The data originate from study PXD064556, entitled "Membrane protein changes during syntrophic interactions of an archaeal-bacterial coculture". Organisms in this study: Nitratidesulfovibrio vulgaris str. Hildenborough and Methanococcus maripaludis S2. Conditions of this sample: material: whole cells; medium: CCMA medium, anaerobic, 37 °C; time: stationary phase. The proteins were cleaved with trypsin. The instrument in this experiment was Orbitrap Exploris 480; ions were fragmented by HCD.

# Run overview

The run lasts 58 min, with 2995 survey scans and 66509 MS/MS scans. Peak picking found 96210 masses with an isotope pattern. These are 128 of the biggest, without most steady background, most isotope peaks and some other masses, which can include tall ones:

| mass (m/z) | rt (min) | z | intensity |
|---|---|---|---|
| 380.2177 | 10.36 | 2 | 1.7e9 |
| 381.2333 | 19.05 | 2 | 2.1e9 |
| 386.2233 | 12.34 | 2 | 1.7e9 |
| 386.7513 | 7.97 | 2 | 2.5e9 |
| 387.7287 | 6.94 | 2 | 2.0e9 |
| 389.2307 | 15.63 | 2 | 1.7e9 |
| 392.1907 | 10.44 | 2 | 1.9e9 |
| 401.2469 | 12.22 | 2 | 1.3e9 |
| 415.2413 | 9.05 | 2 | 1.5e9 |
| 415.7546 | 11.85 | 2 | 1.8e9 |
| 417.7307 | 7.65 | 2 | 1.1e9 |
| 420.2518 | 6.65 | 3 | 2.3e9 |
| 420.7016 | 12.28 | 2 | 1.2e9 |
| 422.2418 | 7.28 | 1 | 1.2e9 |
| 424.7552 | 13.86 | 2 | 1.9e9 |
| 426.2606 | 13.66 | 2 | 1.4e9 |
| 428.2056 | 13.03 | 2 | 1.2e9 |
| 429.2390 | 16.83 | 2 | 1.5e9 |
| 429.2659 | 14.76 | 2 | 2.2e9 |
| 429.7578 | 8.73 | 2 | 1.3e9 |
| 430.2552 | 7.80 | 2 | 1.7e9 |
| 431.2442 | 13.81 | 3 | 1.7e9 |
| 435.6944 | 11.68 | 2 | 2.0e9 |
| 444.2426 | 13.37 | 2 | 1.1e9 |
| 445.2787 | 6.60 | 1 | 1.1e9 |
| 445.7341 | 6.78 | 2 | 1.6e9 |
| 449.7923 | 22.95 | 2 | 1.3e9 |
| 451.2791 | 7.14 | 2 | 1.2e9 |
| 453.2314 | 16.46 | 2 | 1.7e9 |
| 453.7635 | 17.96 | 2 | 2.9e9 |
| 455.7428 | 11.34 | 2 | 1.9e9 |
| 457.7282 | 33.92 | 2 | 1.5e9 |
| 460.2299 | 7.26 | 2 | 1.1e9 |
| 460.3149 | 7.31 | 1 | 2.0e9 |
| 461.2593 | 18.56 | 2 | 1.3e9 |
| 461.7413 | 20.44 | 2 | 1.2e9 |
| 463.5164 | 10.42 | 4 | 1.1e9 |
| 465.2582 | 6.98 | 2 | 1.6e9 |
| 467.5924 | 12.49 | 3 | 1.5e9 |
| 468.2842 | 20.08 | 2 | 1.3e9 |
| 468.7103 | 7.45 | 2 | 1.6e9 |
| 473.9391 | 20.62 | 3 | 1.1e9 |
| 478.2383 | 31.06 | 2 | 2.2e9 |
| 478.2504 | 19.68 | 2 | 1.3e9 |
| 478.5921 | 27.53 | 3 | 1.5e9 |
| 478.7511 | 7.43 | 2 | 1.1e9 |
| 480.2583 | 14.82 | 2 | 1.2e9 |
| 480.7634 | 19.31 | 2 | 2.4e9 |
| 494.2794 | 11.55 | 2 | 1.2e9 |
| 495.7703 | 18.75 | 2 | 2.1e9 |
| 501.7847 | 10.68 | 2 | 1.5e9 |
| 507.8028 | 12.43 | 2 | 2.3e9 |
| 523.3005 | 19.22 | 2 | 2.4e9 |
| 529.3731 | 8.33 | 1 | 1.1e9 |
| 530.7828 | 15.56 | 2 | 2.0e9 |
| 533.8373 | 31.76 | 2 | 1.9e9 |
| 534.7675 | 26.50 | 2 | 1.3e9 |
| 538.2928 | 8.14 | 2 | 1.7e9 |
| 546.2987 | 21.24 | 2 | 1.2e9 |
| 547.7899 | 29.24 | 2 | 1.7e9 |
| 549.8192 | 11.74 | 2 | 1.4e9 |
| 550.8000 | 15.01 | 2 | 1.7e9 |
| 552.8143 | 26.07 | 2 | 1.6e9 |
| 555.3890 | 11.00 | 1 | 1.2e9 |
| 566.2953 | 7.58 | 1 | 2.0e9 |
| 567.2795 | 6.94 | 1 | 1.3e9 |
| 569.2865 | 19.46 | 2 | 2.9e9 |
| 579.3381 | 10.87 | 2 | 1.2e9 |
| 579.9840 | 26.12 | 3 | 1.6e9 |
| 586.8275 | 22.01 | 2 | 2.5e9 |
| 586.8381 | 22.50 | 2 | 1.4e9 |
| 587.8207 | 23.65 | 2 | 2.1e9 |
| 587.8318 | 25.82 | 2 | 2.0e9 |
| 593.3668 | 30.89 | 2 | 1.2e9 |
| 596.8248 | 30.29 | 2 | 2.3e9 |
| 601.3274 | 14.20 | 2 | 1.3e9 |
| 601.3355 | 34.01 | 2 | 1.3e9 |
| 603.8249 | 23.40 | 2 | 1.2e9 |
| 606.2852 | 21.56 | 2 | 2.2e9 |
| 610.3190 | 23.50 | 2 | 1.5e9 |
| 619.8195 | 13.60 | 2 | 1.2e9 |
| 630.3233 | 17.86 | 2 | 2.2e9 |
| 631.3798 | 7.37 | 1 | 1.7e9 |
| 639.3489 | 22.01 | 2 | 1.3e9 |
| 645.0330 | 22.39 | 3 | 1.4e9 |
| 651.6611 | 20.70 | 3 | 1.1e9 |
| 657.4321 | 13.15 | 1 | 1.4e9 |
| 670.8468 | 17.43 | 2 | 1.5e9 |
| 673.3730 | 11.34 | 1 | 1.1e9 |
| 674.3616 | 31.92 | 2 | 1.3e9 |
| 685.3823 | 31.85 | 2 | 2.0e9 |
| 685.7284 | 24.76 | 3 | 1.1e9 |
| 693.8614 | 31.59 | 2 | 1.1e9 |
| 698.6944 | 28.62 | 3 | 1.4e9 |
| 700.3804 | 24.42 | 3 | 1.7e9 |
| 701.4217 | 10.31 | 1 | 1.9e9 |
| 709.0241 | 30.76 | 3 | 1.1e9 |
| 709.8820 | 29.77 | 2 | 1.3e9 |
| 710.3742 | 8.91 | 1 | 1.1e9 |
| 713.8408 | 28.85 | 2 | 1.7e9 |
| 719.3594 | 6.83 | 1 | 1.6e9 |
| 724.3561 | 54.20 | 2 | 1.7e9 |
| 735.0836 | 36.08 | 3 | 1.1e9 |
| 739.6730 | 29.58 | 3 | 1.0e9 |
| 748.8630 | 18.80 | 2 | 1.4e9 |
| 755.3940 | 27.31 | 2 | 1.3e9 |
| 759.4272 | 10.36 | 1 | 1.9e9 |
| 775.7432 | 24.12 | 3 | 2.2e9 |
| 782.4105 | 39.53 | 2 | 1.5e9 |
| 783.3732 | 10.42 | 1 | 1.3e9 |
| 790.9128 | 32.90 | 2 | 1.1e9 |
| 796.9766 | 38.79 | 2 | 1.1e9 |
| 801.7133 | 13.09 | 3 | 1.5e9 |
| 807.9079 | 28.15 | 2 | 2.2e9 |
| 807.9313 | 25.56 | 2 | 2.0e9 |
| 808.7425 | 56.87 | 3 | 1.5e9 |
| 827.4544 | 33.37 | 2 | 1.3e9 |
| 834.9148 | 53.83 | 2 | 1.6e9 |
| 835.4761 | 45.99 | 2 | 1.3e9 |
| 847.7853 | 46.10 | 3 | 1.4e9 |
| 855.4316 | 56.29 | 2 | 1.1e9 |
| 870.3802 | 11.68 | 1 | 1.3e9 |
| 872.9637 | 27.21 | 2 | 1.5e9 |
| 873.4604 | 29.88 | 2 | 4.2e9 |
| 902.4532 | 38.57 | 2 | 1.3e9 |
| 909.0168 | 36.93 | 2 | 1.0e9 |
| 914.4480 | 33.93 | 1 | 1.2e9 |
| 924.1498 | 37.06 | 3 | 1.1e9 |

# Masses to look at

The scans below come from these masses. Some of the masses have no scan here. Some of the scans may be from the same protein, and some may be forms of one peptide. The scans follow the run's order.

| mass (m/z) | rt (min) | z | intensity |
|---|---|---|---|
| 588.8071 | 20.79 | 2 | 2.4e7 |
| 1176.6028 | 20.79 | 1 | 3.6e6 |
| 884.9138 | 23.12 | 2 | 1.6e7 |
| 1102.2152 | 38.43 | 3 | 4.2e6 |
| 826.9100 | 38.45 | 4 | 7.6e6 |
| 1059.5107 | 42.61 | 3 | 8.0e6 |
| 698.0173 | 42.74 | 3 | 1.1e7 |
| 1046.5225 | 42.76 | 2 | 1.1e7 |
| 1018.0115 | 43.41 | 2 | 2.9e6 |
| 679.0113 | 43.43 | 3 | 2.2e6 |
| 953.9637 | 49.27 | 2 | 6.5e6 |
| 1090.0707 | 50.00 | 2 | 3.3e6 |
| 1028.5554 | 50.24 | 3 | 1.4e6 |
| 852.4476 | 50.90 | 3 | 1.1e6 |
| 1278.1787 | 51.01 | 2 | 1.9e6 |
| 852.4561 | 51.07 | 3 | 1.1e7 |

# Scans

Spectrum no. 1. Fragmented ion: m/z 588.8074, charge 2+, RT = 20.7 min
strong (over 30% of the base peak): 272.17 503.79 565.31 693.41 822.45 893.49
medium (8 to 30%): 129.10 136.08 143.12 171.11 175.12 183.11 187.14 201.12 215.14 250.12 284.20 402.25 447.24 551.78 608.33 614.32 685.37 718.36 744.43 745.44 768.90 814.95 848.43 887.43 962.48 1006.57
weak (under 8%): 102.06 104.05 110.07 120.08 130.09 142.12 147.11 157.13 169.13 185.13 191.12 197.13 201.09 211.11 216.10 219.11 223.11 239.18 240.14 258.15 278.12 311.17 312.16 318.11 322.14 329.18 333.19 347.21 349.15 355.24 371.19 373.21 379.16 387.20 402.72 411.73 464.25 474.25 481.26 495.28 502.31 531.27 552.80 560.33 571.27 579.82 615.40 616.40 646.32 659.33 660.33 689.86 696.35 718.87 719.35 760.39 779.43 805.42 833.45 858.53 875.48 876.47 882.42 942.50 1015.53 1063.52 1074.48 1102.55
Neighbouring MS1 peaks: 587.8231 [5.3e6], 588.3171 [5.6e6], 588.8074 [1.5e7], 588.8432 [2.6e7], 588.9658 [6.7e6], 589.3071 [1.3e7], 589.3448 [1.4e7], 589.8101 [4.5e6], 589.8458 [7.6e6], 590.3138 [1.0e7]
Top hit: LTNYANLDPR - near certain
Peak identities:
mz,ion
136.08,immonium Y
175.12,y1
187.14,a2
197.13,b2-H2O
215.14,b2
272.17,y2
311.17,b3-H2O
312.16,b3-NH3
329.18,b3
349.15,NYA internal
379.16,TNY internal
387.20,y3
614.32,y5
685.37,y6
848.43,y7
887.43,b8-H2O
962.48,y8
1063.52,y9
Apparently also in the isolation window: RYPGGQLDKFEVPEK [z=3] - y1 147.11, y3 373.21, b4 474.25, b5 531.27, b6 659.33, b9 1015.53

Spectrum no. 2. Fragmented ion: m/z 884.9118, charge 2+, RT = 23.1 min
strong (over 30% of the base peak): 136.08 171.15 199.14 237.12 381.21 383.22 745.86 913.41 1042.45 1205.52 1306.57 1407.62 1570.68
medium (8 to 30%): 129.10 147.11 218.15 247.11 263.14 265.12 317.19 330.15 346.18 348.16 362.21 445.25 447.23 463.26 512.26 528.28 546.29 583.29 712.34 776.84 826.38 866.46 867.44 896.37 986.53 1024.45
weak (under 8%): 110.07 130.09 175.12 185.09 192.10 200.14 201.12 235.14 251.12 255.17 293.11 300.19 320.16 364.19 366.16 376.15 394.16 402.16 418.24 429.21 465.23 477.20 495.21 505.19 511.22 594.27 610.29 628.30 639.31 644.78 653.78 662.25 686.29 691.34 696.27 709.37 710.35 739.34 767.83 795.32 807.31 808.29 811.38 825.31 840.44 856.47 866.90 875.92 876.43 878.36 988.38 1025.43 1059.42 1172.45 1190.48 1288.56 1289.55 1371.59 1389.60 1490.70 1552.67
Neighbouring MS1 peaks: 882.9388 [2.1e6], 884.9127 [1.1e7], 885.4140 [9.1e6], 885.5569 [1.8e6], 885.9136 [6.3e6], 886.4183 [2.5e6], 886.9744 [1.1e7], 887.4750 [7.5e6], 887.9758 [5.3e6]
Top hit: VVYTTYESNEAMYAK - near certain
Peak identities:
mz,ion
129.10,y1-H2O
130.09,y1-NH3
136.08,immonium Y
147.11,y1
171.15,a2
199.14,b2
201.12,y2-NH3
218.15,y2
235.14,VY-CO internal
237.12,YT-CO internal
247.11,YT-H2O internal
263.14,VY internal
265.12,YT internal
293.11,YE internal
362.21,b3
364.19,y3-NH3
376.15,TYE-H2O internal
381.21,y3
394.16,TYE internal
402.16,SNEA internal
445.25,b4-H2O
463.26,b4
465.23,VYTT internal
512.26,y4
546.29,b5-H2O
583.29,y5
644.78,y11-H2O^2
653.78,y11^2
712.34,y6
776.84,y13-H2O^2
826.38,y7
913.41,y8
1024.45,y9-H2O
1025.43,y9-NH3
1042.45,y9
1205.52,y10
1288.56,y11-H2O
1289.55,y11-NH3
1306.57,y11
1371.59,b12-NH3
1389.60,y12-H2O
1407.62,y12
1552.67,y13-H2O
1570.68,y13

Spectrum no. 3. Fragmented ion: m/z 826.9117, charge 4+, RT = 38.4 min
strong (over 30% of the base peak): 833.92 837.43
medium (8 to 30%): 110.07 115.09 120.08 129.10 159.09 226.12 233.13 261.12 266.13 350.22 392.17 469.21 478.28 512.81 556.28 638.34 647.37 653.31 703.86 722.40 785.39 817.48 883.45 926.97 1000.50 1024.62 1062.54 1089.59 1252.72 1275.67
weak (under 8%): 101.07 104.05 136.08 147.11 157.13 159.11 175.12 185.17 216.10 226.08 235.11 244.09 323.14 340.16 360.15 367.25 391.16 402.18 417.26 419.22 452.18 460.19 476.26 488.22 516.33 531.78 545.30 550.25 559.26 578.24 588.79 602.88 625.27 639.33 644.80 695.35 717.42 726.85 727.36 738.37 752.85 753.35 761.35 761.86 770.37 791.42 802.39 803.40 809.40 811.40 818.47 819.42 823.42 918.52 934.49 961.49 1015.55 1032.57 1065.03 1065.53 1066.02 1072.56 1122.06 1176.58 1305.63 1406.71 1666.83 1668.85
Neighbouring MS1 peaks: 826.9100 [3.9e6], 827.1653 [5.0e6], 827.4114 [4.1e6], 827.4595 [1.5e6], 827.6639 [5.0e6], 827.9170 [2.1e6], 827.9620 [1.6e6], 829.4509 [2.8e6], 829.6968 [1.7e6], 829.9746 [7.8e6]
Top hit: VLHQPFDPQNEFSVPYMWGNTGLMVNRK - near certain
Peak identities:
mz,ion
101.07,immonium Q
104.05,immonium M
110.07,immonium H
120.08,immonium F
129.10,y1-H2O
136.08,immonium Y
147.11,y1
159.09,immonium W
185.17,a2
216.10,NT internal
226.08,NE-H2O internal
226.12,QP internal
233.13,PY-CO internal
235.11,FS internal
244.09,NE internal
261.12,PY internal
266.13,HQ internal
340.16,PQN internal
350.22,b3
392.17,PYM internal
417.26,y3
419.22,b7^2
469.21,PQNE internal
478.28,b4
488.22,QPFD internal
516.33,y4
531.78,b9^2
545.30,y10^2
556.28,y14^3
578.24,PYMW internal
588.79,b10^2
638.34,y11^2
644.80,b11-NH3^2
647.37,y5
653.31,b11^2
695.35,y12-NH3^2
703.86,y12^2
722.40,b6
726.85,b12^2
727.36,b12^2 iso1
761.86,b13-NH3^2
770.37,b13^2
785.39,y13^2
811.40,b14-NH3^2
817.48,y7
819.42,b7-H2O
823.42,y21^3
833.92,y14^2
837.43,b7
883.45,y15^2
918.52,y8
926.97,y16^2
934.49,b8
1000.50,y17^2
1015.55,y9-NH3
1032.57,y9
1062.54,b9
1065.03,y18^2
1065.53,y18^2 iso1
1072.56,y10-NH3
1089.59,y10
1122.06,y19^2
1176.58,b10
1275.67,y11
1305.63,b11
1406.71,y12
1666.83,y14

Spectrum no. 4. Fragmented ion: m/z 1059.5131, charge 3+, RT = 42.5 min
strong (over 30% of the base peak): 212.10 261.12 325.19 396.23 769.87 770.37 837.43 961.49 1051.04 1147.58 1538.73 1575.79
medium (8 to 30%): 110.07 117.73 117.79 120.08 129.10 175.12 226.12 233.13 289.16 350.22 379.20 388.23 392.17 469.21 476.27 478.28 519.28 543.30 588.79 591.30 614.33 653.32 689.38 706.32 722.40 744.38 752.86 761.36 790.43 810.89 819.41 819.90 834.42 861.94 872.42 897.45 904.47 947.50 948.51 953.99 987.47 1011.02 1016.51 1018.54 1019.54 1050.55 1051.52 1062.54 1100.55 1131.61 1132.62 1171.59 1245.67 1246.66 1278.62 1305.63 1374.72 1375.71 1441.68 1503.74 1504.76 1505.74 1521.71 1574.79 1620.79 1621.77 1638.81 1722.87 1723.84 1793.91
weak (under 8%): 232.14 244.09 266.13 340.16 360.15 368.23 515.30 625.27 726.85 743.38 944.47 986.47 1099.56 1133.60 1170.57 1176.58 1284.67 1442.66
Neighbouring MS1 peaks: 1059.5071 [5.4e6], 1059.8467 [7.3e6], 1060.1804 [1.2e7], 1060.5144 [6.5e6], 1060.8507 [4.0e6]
Relative to scan 3, this peptide measures about 128.10 Da lighter. Recurring here: scan 3's b7, b9, b10, b10^2, b11, b11^2, b12^2 and b13^2. Moved by the same mass: that scan's y3 to 289.16 (y2 here), y4 to 388.23 (y3 here), y5 to 519.28 (y4 here), y7 to 689.38 (y6 here), y8 to 790.43 (y7 here).
Top hit: VLHQPFDPQNEFSVPYMWGNTGLMVNR - near certain
Peak identities:
mz,ion
110.07,immonium H
120.08,immonium F
175.12,y1
226.12,QP internal
233.13,PY-CO internal
244.09,NE internal
261.12,PY internal
266.13,HQ internal
289.16,y2
340.16,PQN internal
350.22,b3
388.23,y3
392.17,PYM internal
469.21,PQNE internal
476.27,LHQP internal
478.28,b4
519.28,y4
588.79,b10^2
653.32,b11^2
689.38,y6
722.40,b6
726.85,b12^2
761.36,b13-H2O^2
769.87,y13^2
770.37,b13^2
790.43,y7
810.89,b14-H2O^2
819.41,y14^2
819.90,b14^2
837.43,b7
904.47,y8
944.47,y9-NH3
961.49,y9
1062.54,b9
1147.58,y10
1176.58,b10
1278.62,y11
1305.63,b11
1441.68,y12
1521.71,b13-H2O
1538.73,y13
1620.79,b14-H2O
1621.77,b14-NH3
1638.81,b14

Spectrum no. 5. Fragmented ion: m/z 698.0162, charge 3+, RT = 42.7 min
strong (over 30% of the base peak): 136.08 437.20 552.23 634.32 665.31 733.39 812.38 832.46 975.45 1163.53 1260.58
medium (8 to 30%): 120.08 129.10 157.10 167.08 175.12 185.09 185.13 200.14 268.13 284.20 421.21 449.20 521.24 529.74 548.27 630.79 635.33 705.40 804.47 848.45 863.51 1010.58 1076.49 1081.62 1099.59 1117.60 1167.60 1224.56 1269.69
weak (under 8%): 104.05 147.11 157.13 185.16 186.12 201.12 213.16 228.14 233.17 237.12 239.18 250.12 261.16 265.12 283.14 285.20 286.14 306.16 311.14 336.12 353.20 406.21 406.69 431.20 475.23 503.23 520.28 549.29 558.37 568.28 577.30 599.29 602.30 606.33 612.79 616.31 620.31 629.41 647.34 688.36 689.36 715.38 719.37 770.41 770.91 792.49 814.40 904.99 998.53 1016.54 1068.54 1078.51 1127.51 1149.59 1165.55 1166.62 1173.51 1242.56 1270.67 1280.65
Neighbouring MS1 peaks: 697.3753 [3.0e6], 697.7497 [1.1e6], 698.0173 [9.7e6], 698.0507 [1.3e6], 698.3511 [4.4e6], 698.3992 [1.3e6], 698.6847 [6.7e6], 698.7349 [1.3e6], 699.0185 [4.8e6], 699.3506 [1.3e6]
Top hit: GKGYDIVVPSTYFIDMMR - near certain
Peak identities:
mz,ion
104.05,immonium M
120.08,immonium F
136.08,immonium Y
157.10,PS-CO internal
167.08,PS-H2O internal
175.12,y1
185.09,PS internal
185.16,IV-CO internal
186.12,b2
213.16,IV internal
233.17,FI-CO internal
237.12,TY-CO internal
261.16,FI internal
265.12,TY internal
268.13,PST-H2O internal
283.14,YF-CO internal
286.14,PST internal
306.16,y2
311.14,YF internal
336.12,GYD internal
406.21,b4
406.69,y6^2
437.20,y3
449.20,GYDI internal
503.23,b5-H2O
521.24,b5
529.74,y8-H2O^2
552.23,y4
606.33,a6
616.31,b6-H2O
630.79,y10^2
634.32,b6
665.31,y5
705.40,a7
715.38,b7-H2O
733.39,b7
770.91,b14^2
804.47,a8
812.38,y6
832.46,b8
975.45,y7
998.53,b10-H2O
1016.54,b10
1076.49,y8
1099.59,b11-H2O
1117.60,b11
1163.53,y9
1242.56,y10-H2O
1260.58,y10
1280.65,b12

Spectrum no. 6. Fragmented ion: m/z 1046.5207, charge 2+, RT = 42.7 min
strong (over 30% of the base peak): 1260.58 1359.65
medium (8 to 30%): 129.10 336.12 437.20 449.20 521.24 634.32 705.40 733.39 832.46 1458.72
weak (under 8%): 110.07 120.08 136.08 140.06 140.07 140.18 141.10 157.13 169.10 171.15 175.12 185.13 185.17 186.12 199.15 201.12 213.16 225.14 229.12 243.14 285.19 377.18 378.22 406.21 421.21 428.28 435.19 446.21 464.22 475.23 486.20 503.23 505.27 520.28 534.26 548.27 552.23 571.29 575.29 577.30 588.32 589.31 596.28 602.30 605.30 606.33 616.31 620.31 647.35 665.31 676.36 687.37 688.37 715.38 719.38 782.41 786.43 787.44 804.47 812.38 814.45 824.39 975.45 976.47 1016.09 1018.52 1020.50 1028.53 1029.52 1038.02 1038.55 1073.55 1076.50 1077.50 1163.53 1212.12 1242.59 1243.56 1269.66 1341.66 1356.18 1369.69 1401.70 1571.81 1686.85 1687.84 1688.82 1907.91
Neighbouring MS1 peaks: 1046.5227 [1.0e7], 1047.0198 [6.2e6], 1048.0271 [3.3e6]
The same neutral mass as scan 5, in a different charge state and at about the same time. Shared peaks include scan 5's y3, y4, y5, y6, y7, y8, y9 and y10.
Top hit: GKGYDIVVPSTYFIDMMR - near certain
Peak identities:
mz,ion
120.08,immonium F
136.08,immonium Y
169.10,b2-NH3
171.15,VV-CO internal
175.12,y1
185.17,IV-CO internal
186.12,b2
199.15,VV internal
201.12,DI-CO internal
213.16,IV internal
225.14,b3-H2O
229.12,DI internal
243.14,b3
336.12,GYD internal
378.22,a4
406.21,b4
437.20,y3
449.20,GYDI internal
464.22,KGYD internal
503.23,b5-H2O
521.24,b5
552.23,y4
606.33,a6
616.31,b6-H2O
634.32,b6
665.31,y5
705.40,a7
715.38,b7-H2O
733.39,b7
804.47,a8
812.38,y6
814.45,b8-H2O
832.46,b8
975.45,y7
1076.50,y8
1077.50,y8 iso1
1163.53,y9
1243.56,y10-NH3
1260.58,y10
1359.65,y11
1458.72,y12
1571.81,y13

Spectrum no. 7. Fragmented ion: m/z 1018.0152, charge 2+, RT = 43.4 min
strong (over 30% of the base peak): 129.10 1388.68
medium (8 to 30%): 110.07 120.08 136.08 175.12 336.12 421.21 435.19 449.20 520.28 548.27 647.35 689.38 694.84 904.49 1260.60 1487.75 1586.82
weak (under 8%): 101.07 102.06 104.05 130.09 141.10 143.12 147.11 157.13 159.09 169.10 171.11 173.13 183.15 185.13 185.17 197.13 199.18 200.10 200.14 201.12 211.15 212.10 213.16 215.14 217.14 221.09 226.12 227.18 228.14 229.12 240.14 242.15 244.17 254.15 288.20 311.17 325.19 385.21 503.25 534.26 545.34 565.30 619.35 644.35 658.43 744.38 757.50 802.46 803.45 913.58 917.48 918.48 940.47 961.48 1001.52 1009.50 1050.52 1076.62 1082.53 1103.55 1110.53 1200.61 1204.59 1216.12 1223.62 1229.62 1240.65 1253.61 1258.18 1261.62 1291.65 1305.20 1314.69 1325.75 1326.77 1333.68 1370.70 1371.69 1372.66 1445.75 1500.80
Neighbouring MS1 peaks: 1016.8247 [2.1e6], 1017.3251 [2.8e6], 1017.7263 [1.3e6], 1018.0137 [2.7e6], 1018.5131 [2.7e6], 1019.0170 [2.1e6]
Top hit: GYDIVVPSTYFIDMMRK - near certain
Peak identities:
mz,ion
104.05,immonium M
120.08,immonium F
129.10,y1-H2O
130.09,y1-NH3
136.08,immonium Y
147.11,y1
185.17,IV-CO internal
197.13,VP internal
201.12,DI-CO internal
213.16,IV internal
221.09,b2
229.12,DI internal
336.12,b3
385.21,VPST internal
421.21,a4
449.20,b4
520.28,a5
548.27,b5
565.30,y4
619.35,a6
647.35,b6
694.84,y11^2
744.38,y12^2
1009.50,prec-NH3^2
1103.55,y8
1204.59,y9
1388.68,y11
1487.75,y12
1586.82,y13

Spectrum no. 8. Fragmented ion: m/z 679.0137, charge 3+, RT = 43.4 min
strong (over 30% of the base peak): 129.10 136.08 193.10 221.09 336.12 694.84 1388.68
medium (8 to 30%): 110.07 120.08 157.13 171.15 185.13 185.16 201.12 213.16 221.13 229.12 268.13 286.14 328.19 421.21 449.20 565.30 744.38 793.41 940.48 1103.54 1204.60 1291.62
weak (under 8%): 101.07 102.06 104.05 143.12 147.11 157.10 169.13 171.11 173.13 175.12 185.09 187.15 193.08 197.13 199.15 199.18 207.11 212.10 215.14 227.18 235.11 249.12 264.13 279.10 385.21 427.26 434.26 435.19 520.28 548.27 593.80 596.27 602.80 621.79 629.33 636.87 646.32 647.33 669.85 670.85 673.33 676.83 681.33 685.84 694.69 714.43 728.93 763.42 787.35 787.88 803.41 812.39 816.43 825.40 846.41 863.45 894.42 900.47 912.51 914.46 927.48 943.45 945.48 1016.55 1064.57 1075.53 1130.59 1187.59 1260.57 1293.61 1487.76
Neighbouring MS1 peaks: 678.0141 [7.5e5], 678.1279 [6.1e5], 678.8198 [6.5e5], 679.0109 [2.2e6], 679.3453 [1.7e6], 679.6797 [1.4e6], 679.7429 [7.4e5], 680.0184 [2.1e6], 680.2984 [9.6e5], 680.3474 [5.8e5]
The same neutral mass as scan 7, at another charge and at about the same time. Shared peaks include that scan's y1, y4, y8, y9, y11, y11^2, y12 and y12^2.
Top hit: GYDIVVPSTYFIDMMRK - near certain
Peak identities:
mz,ion
104.05,immonium M
120.08,immonium F
129.10,y1-H2O
136.08,immonium Y
147.11,y1
157.10,PS-CO internal
169.13,VP-CO internal
171.15,VV-CO internal
185.09,PS internal
185.16,IV-CO internal
193.10,a2
197.13,VP internal
199.15,VV internal
201.12,DI-CO internal
213.16,IV internal
221.09,b2
229.12,DI internal
268.13,PST-H2O internal
279.10,YD internal
286.14,PST internal
328.19,DIV internal
336.12,b3
385.21,VPST internal
421.21,a4
427.26,DIVV internal
434.26,y3
449.20,b4
520.28,a5
548.27,b5
565.30,y4
593.80,y9-H2O^2
596.27,PSTYF internal
602.80,y9^2
629.33,b6-H2O
646.32,y10^2
673.33,prec-NH3^3
685.84,y11-H2O^2
694.84,y11^2
744.38,y12^2
793.41,y6
914.46,b9-H2O
940.48,y7
1103.54,y8
1204.60,y9
1291.62,y10
1388.68,y11
1487.76,y12

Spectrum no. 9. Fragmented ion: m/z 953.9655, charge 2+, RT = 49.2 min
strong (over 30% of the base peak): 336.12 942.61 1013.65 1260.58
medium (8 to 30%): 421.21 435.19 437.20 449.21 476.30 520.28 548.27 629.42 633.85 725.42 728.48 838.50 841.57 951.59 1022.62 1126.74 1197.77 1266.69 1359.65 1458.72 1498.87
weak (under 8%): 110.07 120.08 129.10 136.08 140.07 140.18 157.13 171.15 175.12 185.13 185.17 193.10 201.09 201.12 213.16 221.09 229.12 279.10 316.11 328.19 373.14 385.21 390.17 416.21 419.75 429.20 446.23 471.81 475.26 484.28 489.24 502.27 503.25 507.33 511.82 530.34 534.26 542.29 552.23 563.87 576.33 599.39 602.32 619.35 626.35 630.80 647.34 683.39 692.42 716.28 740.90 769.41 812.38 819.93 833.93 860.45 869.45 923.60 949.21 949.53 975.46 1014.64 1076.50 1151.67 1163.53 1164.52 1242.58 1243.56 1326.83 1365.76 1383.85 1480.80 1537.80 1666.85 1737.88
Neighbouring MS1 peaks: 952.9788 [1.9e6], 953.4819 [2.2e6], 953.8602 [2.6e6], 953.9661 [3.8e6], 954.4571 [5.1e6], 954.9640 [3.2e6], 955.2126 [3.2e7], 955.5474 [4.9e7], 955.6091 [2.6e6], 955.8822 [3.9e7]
Relative to scan 7, this peptide measures about 128.10 Da lighter. The peaks in common include scan 7's b2, b3, b4, b5 and b6. Moved by the same mass, divided by the ion's charge: that scan's y4 to 437.20 (y3 here), y8 to 975.46 (y7 here), y9 to 1076.50 (y8 here), y11 to 1260.58 (y10 here), y11^2 to 630.80 (y10^2 here).
Top hit: GYDIVVPSTYFIDMMR - near certain
Peak identities:
mz,ion
120.08,immonium F
136.08,immonium Y
175.12,y1
193.10,a2
221.09,b2
328.19,DIV internal
336.12,b3
385.21,VPST internal
421.21,a4
437.20,y3
449.21,b4
520.28,a5
548.27,b5
552.23,y4
619.35,a6
630.80,y10^2
647.34,b6
812.38,y6
975.46,y7
1076.50,y8
1163.53,y9
1242.58,y10-H2O
1243.56,y10-NH3
1260.58,y10
1359.65,y11
1458.72,y12

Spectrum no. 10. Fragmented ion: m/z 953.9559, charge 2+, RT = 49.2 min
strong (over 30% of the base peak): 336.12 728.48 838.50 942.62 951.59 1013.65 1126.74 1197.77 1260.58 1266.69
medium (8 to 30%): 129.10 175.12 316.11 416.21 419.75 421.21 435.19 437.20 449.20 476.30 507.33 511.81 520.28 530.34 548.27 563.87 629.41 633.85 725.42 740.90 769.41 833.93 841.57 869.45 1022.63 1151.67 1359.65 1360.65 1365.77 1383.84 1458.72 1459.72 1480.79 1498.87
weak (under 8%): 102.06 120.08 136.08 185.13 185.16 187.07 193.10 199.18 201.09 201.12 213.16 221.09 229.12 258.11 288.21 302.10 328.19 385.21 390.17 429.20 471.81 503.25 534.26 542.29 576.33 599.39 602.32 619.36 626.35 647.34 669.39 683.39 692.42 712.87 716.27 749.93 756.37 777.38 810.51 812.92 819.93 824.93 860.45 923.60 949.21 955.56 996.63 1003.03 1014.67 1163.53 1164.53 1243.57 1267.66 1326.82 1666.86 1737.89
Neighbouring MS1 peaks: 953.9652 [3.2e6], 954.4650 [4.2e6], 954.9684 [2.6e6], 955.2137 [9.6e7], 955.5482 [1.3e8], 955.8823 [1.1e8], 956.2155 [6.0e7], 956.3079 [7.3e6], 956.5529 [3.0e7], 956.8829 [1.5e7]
Same precursor as scan 9 and at about the same time. The peaks in common include scan 9's b5, b6, y1, y3, y9, y10, y11 and y12.
Top hit: GYDIVVPSTYFIDMMR - very likely
Peak identities:
mz,ion
120.08,immonium F
136.08,immonium Y
175.12,y1
193.10,a2
221.09,b2
328.19,DIV internal
336.12,b3
421.21,a4
437.20,y3
449.20,b4
520.28,a5
548.27,b5
647.34,b6
1163.53,y9
1260.58,y10
1359.65,y11
1360.65,y11 iso1
1458.72,y12
1459.72,y12 iso1

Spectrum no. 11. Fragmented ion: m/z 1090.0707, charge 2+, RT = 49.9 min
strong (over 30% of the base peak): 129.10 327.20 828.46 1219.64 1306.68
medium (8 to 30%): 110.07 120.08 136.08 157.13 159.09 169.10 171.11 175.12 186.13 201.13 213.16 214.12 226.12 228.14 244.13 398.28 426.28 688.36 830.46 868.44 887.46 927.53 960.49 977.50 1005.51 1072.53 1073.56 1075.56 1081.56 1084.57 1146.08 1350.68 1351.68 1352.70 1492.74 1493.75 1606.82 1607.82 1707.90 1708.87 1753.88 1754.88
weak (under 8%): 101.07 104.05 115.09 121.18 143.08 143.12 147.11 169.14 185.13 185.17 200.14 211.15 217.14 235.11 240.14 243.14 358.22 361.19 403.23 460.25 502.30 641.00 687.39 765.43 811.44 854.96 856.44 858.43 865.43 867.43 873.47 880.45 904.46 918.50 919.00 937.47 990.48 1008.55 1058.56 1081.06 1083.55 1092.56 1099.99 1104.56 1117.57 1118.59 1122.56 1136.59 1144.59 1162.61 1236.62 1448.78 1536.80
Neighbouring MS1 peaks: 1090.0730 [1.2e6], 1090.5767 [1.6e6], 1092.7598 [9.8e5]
Top hit: VLNVFNWSEYVPQTVLDR - near certain
Peak identities:
mz,ion
101.07,immonium Q
120.08,immonium F
136.08,immonium Y
159.09,immonium W
175.12,y1
185.17,a2
186.13,NV-CO internal
200.14,LN-CO internal
201.13,TV internal
213.16,b2
214.12,NV internal
226.12,PQ internal
228.14,LN internal
327.20,b3
361.19,NVF internal
398.28,a4
403.23,y3
426.28,b4
502.30,y4
687.39,b6
811.44,y7-NH3
828.46,y7
856.44,b7-NH3
868.44,y14-H2O^2
873.47,b7
927.53,y8
960.49,b8
1072.53,b9-NH3
1073.56,y9-NH3
1081.06,prec-H2O^2
1081.56,prec-NH3^2
1219.64,y10
1306.68,y11
1351.68,b11
1492.74,y12
1493.75,y12 iso1
1606.82,y13
1607.82,y13 iso1
1753.88,y14
1754.88,y14 iso1

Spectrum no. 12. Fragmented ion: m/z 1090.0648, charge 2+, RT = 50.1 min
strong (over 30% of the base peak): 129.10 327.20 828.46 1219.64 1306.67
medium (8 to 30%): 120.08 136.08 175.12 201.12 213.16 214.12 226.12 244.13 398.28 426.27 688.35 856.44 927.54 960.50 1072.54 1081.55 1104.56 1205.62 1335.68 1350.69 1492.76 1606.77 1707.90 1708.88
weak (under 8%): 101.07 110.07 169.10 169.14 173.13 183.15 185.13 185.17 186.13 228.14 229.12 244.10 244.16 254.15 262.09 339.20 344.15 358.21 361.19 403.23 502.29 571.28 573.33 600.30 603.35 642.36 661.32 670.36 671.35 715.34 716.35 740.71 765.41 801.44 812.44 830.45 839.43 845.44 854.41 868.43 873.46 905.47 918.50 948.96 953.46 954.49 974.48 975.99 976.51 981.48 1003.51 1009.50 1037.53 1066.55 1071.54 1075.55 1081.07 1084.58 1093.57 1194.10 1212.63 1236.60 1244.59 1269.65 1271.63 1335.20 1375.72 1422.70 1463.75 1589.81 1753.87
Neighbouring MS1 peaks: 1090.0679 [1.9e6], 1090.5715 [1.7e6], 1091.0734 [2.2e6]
The same precursor as scan 11 and at about the same time. Shared peaks include that scan's y3, y4, y7, y8, y10, y11, y12 and y14.
Top hit: VLNVFNWSEYVPQTVLDR - near certain
Peak identities:
mz,ion
101.07,immonium Q
120.08,immonium F
136.08,immonium Y
173.13,TV-CO internal
175.12,y1
185.17,a2
186.13,NV-CO internal
201.12,TV internal
213.16,b2
214.12,NV internal
226.12,PQ internal
228.14,LN internal
229.12,LD internal
327.20,b3
361.19,NVF internal
398.28,a4
403.23,y3
426.27,b4
502.29,y4
573.33,b5
603.35,y5
670.36,b6-NH3
828.46,y7
856.44,b7-NH3
868.43,y14-H2O^2
873.46,b7
927.54,y8
960.50,b8
1071.54,b9-H2O
1081.07,prec-H2O^2
1081.55,prec-NH3^2
1219.64,y10
1306.67,y11
1492.76,y12
1606.77,y13
1753.87,y14

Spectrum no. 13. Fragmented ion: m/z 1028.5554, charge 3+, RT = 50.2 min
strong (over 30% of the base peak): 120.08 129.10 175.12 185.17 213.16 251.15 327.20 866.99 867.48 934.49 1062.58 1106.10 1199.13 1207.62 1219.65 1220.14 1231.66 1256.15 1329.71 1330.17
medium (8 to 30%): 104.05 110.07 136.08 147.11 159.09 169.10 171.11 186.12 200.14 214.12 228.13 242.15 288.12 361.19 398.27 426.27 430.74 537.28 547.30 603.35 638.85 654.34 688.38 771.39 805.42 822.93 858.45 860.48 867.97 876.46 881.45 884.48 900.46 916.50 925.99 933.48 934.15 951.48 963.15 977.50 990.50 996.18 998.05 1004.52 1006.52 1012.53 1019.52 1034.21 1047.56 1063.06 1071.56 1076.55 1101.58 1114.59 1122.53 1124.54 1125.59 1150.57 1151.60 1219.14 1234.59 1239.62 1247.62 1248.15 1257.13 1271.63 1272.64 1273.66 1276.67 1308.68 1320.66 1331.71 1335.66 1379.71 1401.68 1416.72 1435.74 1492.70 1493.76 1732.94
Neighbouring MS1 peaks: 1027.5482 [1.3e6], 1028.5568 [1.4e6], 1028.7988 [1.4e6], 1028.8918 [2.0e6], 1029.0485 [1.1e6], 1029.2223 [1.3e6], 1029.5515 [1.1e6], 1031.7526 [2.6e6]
Relative to scan 11, this peptide measures about 904.52 Da heavier. The peaks in common include that scan's b2, b3 and b4.
Top hit: VLNVFNWSEYVPQTVLDRFTKETGIK - very likely
Peak identities:
mz,ion
120.08,immonium F
129.10,y1-H2O
136.08,immonium Y
147.11,y1
159.09,immonium W
185.17,a2
213.16,b2
288.12,ETG internal
327.20,b3
361.19,NVF internal
398.27,a4
426.27,b4
866.99,y15^2
998.05,y17^2
1062.58,y18^2
1106.10,y19^2
1199.13,y20^2
1234.59,b10-H2O
1247.62,y21-NH3^2
1256.15,y21^2
1320.66,y22-H2O^2
1732.94,y15

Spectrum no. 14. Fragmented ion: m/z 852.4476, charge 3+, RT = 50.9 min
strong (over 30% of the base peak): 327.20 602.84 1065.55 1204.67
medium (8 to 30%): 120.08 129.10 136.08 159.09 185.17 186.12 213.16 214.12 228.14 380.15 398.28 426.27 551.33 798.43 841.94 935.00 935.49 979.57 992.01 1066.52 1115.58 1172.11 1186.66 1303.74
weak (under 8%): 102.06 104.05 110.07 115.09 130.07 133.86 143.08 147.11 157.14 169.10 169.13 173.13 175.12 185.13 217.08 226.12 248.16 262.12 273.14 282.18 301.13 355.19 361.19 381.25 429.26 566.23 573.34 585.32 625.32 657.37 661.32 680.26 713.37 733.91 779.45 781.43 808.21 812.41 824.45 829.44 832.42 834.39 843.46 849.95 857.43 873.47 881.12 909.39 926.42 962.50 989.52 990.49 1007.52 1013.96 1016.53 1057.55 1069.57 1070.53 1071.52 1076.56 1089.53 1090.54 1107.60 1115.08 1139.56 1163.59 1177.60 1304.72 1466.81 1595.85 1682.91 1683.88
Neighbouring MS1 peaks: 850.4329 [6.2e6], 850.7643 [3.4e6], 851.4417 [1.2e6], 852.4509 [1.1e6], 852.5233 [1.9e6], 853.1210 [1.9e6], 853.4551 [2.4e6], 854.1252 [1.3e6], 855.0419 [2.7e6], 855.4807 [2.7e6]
Compared with scan 11, the neutral mass is about 376.19 Da heavier. The peaks in common include scan 11's b2, b3, b4 and b7. Shifted by that mass: that scan's y7 to 1204.67 (y10 here), y8 to 1303.74 (y11 here), y10 to 1595.85 (y13 here).
Top hit: VLNVFNWSEYVPQTVLDRFTK - very likely
Peak identities:
mz,ion
102.06,immonium E
120.08,immonium F
129.10,y1-H2O
136.08,immonium Y
147.11,y1
159.09,immonium W
185.17,a2
186.12,NV-CO internal
213.16,b2
214.12,NV internal
217.08,SE internal
226.12,PQ internal
228.14,LN internal
248.16,y2
262.12,FN internal
273.14,NW-CO internal
301.13,NW internal
327.20,b3
361.19,NVF internal
380.15,SEY internal
398.28,a4
426.27,b4
551.33,y4
566.23,WSEY internal
573.34,b5
602.84,y10^2
733.91,y12^2
779.45,y6
798.43,y13^2
841.94,y14^2
873.47,b7
935.00,y15^2
979.57,y8
992.01,y16^2
1065.55,y17^2
1071.52,b9-H2O
1089.53,b9
1115.08,y18^2
1115.58,y18^2 iso1
1163.59,y19-NH3^2
1172.11,y19^2
1186.66,y10-H2O
1204.67,y10
1303.74,y11
1466.81,y12
1595.85,y13

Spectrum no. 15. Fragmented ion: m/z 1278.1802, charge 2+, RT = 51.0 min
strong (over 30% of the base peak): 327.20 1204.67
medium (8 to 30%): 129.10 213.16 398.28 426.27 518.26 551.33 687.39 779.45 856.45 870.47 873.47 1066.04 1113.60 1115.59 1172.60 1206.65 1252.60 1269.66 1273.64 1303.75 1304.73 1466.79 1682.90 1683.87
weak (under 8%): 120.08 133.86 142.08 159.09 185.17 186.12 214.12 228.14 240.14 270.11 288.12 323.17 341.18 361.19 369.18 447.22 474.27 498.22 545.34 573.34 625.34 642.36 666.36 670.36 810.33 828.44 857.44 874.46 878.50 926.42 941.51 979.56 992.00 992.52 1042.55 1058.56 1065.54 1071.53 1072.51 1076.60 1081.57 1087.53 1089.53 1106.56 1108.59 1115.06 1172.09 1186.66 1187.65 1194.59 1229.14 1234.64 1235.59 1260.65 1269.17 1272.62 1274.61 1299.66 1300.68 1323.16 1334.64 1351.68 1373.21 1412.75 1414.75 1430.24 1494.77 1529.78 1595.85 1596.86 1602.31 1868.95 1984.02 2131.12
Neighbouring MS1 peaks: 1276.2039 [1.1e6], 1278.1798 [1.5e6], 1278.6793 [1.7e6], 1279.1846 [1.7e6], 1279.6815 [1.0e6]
The same neutral mass as scan 14, in a different charge state and at about the same time. The peaks in common include scan 14's y10, y11, y12, y13, y16^2, y17^2, y18^2 and y19^2.
Top hit: VLNVFNWSEYVPQTVLDRFTK - near certain
Peak identities:
mz,ion
120.08,immonium F
129.10,y1-H2O
159.09,immonium W
185.17,a2
186.12,NV-CO internal
213.16,b2
214.12,NV internal
228.14,LN internal
327.20,b3
361.19,NVF internal
398.28,a4
426.27,b4
474.27,LNVF internal
545.34,a5
551.33,y4
573.34,b5
666.36,y5
670.36,b6-NH3
687.39,b6
779.45,y6
856.45,b7-NH3
873.47,b7
878.50,y7
979.56,y8
992.00,y16^2
1065.54,y17^2
1066.04,y17^2 iso1
1071.53,b9-H2O
1072.51,b9-NH3
1089.53,b9
1106.56,y18-NH3^2
1115.06,y18^2
1172.09,y19^2
1172.60,y19^2 iso1
1186.66,y10-H2O
1187.65,y10-NH3
1204.67,y10
1235.59,b10-NH3
1252.60,b10
1269.17,prec-H2O^2
1269.66,prec-NH3^2
1303.75,y11
1334.64,b11-NH3
1351.68,b11
1466.79,y12
1595.85,y13
1596.86,y13 iso1
1682.90,y14
1868.95,y15

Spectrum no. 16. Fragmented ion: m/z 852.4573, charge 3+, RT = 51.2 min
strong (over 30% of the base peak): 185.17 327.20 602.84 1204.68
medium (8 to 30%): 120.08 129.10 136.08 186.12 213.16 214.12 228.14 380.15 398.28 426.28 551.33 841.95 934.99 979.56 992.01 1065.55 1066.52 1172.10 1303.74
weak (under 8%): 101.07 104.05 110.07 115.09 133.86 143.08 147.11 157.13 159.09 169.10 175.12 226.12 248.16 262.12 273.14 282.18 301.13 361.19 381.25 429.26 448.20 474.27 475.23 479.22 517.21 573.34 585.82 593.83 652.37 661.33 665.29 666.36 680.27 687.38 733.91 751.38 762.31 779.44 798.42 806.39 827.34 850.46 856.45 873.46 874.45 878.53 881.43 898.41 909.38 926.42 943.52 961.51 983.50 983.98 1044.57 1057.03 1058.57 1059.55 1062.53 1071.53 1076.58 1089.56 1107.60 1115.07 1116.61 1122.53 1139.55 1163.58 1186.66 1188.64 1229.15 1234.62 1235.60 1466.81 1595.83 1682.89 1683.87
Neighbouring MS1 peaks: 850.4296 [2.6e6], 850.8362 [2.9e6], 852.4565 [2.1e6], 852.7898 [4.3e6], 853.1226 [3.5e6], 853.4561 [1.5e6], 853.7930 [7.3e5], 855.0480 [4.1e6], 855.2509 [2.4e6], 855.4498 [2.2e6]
The same neutral mass as scan 15, in a different charge state and at about the same time. The peaks in common include scan 15's y11, y12, y13, y14, y16^2, y17^2, y18^2 and y19^2.
Top hit: VLNVFNWSEYVPQTVLDRFTK - near certain
Peak identities:
mz,ion
101.07,immonium Q
120.08,immonium F
129.10,y1-H2O
136.08,immonium Y
147.11,y1
159.09,immonium W
185.17,a2
186.12,NV-CO internal
213.16,b2
214.12,NV internal
226.12,PQ internal
228.14,LN internal
248.16,y2
262.12,FN internal
273.14,NW-CO internal
301.13,NW internal
327.20,b3
361.19,NVF internal
380.15,SEY internal
398.28,a4
426.28,b4
448.20,FNW internal
474.27,LNVF internal
475.23,NVFN internal
479.22,SEYV internal
551.33,y4
573.34,b5
593.83,y10-H2O^2
602.84,y10^2
652.37,y11^2
666.36,y5
687.38,b6
733.91,y12^2
779.44,y6
798.42,y13^2
841.95,y14^2
856.45,b7-NH3
873.46,b7
934.99,y15^2
979.56,y8
983.50,y16-NH3^2
992.01,y16^2
1057.03,y17-NH3^2
1065.55,y17^2
1071.53,b9-H2O
1089.56,b9
1107.60,y9
1115.07,y18^2
1163.58,y19-NH3^2
1172.10,y19^2
1186.66,y10-H2O
1204.68,y10
1303.74,y11
1466.81,y12
1595.83,y13
1682.89,y14

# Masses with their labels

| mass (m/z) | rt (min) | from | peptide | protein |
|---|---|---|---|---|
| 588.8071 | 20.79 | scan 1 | LTNYANLDPR | Polyamine ABC transporter, periplasmic polyamine-binding protein (Q72FW8) |
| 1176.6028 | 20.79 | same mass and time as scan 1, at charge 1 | LTNYANLDPR | Polyamine ABC transporter, periplasmic polyamine-binding protein (Q72FW8) |
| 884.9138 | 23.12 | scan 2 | VVYTTYESNEAMYAK | Polyamine ABC transporter, periplasmic polyamine-binding protein (Q72FW8) |
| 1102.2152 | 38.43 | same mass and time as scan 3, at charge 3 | VLHQPFDPQNEFSVPYMWGNTGLMVNRK | Polyamine ABC transporter, periplasmic polyamine-binding protein (Q72FW8) |
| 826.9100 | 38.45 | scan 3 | VLHQPFDPQNEFSVPYMWGNTGLMVNRK | Polyamine ABC transporter, periplasmic polyamine-binding protein (Q72FW8) |
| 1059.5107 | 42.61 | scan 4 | VLHQPFDPQNEFSVPYMWGNTGLMVNR | Polyamine ABC transporter, periplasmic polyamine-binding protein (Q72FW8) |
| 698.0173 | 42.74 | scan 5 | GKGYDIVVPSTYFIDMMR | Polyamine ABC transporter, periplasmic polyamine-binding protein (Q72FW8) |
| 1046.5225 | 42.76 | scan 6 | GKGYDIVVPSTYFIDMMR | Polyamine ABC transporter, periplasmic polyamine-binding protein (Q72FW8) |
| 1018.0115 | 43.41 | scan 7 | GYDIVVPSTYFIDMMRK | Polyamine ABC transporter, periplasmic polyamine-binding protein (Q72FW8) |
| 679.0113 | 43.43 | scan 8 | GYDIVVPSTYFIDMMRK | Polyamine ABC transporter, periplasmic polyamine-binding protein (Q72FW8) |
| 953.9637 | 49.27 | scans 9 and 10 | GYDIVVPSTYFIDMMR | Polyamine ABC transporter, periplasmic polyamine-binding protein (Q72FW8) |
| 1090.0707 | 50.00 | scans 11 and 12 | VLNVFNWSEYVPQTVLDR | Polyamine ABC transporter, periplasmic polyamine-binding protein (Q72FW8) |
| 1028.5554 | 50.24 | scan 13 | VLNVFNWSEYVPQTVLDRFTKETGIK | Polyamine ABC transporter, periplasmic polyamine-binding protein (Q72FW8) |
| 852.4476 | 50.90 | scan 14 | VLNVFNWSEYVPQTVLDRFTK | Polyamine ABC transporter, periplasmic polyamine-binding protein (Q72FW8) |
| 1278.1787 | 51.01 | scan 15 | VLNVFNWSEYVPQTVLDRFTK | Polyamine ABC transporter, periplasmic polyamine-binding protein (Q72FW8) |
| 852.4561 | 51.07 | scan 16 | VLNVFNWSEYVPQTVLDRFTK | Polyamine ABC transporter, periplasmic polyamine-binding protein (Q72FW8) |

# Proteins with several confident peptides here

- Scans 1, 2, 3, 4, 5, 6, 7, 8, 9, 10, 11, 12, 13, 14, 15 and 16: 10 peptides of Polyamine ABC transporter, periplasmic polyamine-binding protein (DVU_0095, Q72FW8, Nitratidesulfovibrio vulgaris). These scans cover residues 25-65, 71-89 and 101-138 of its 345 residues.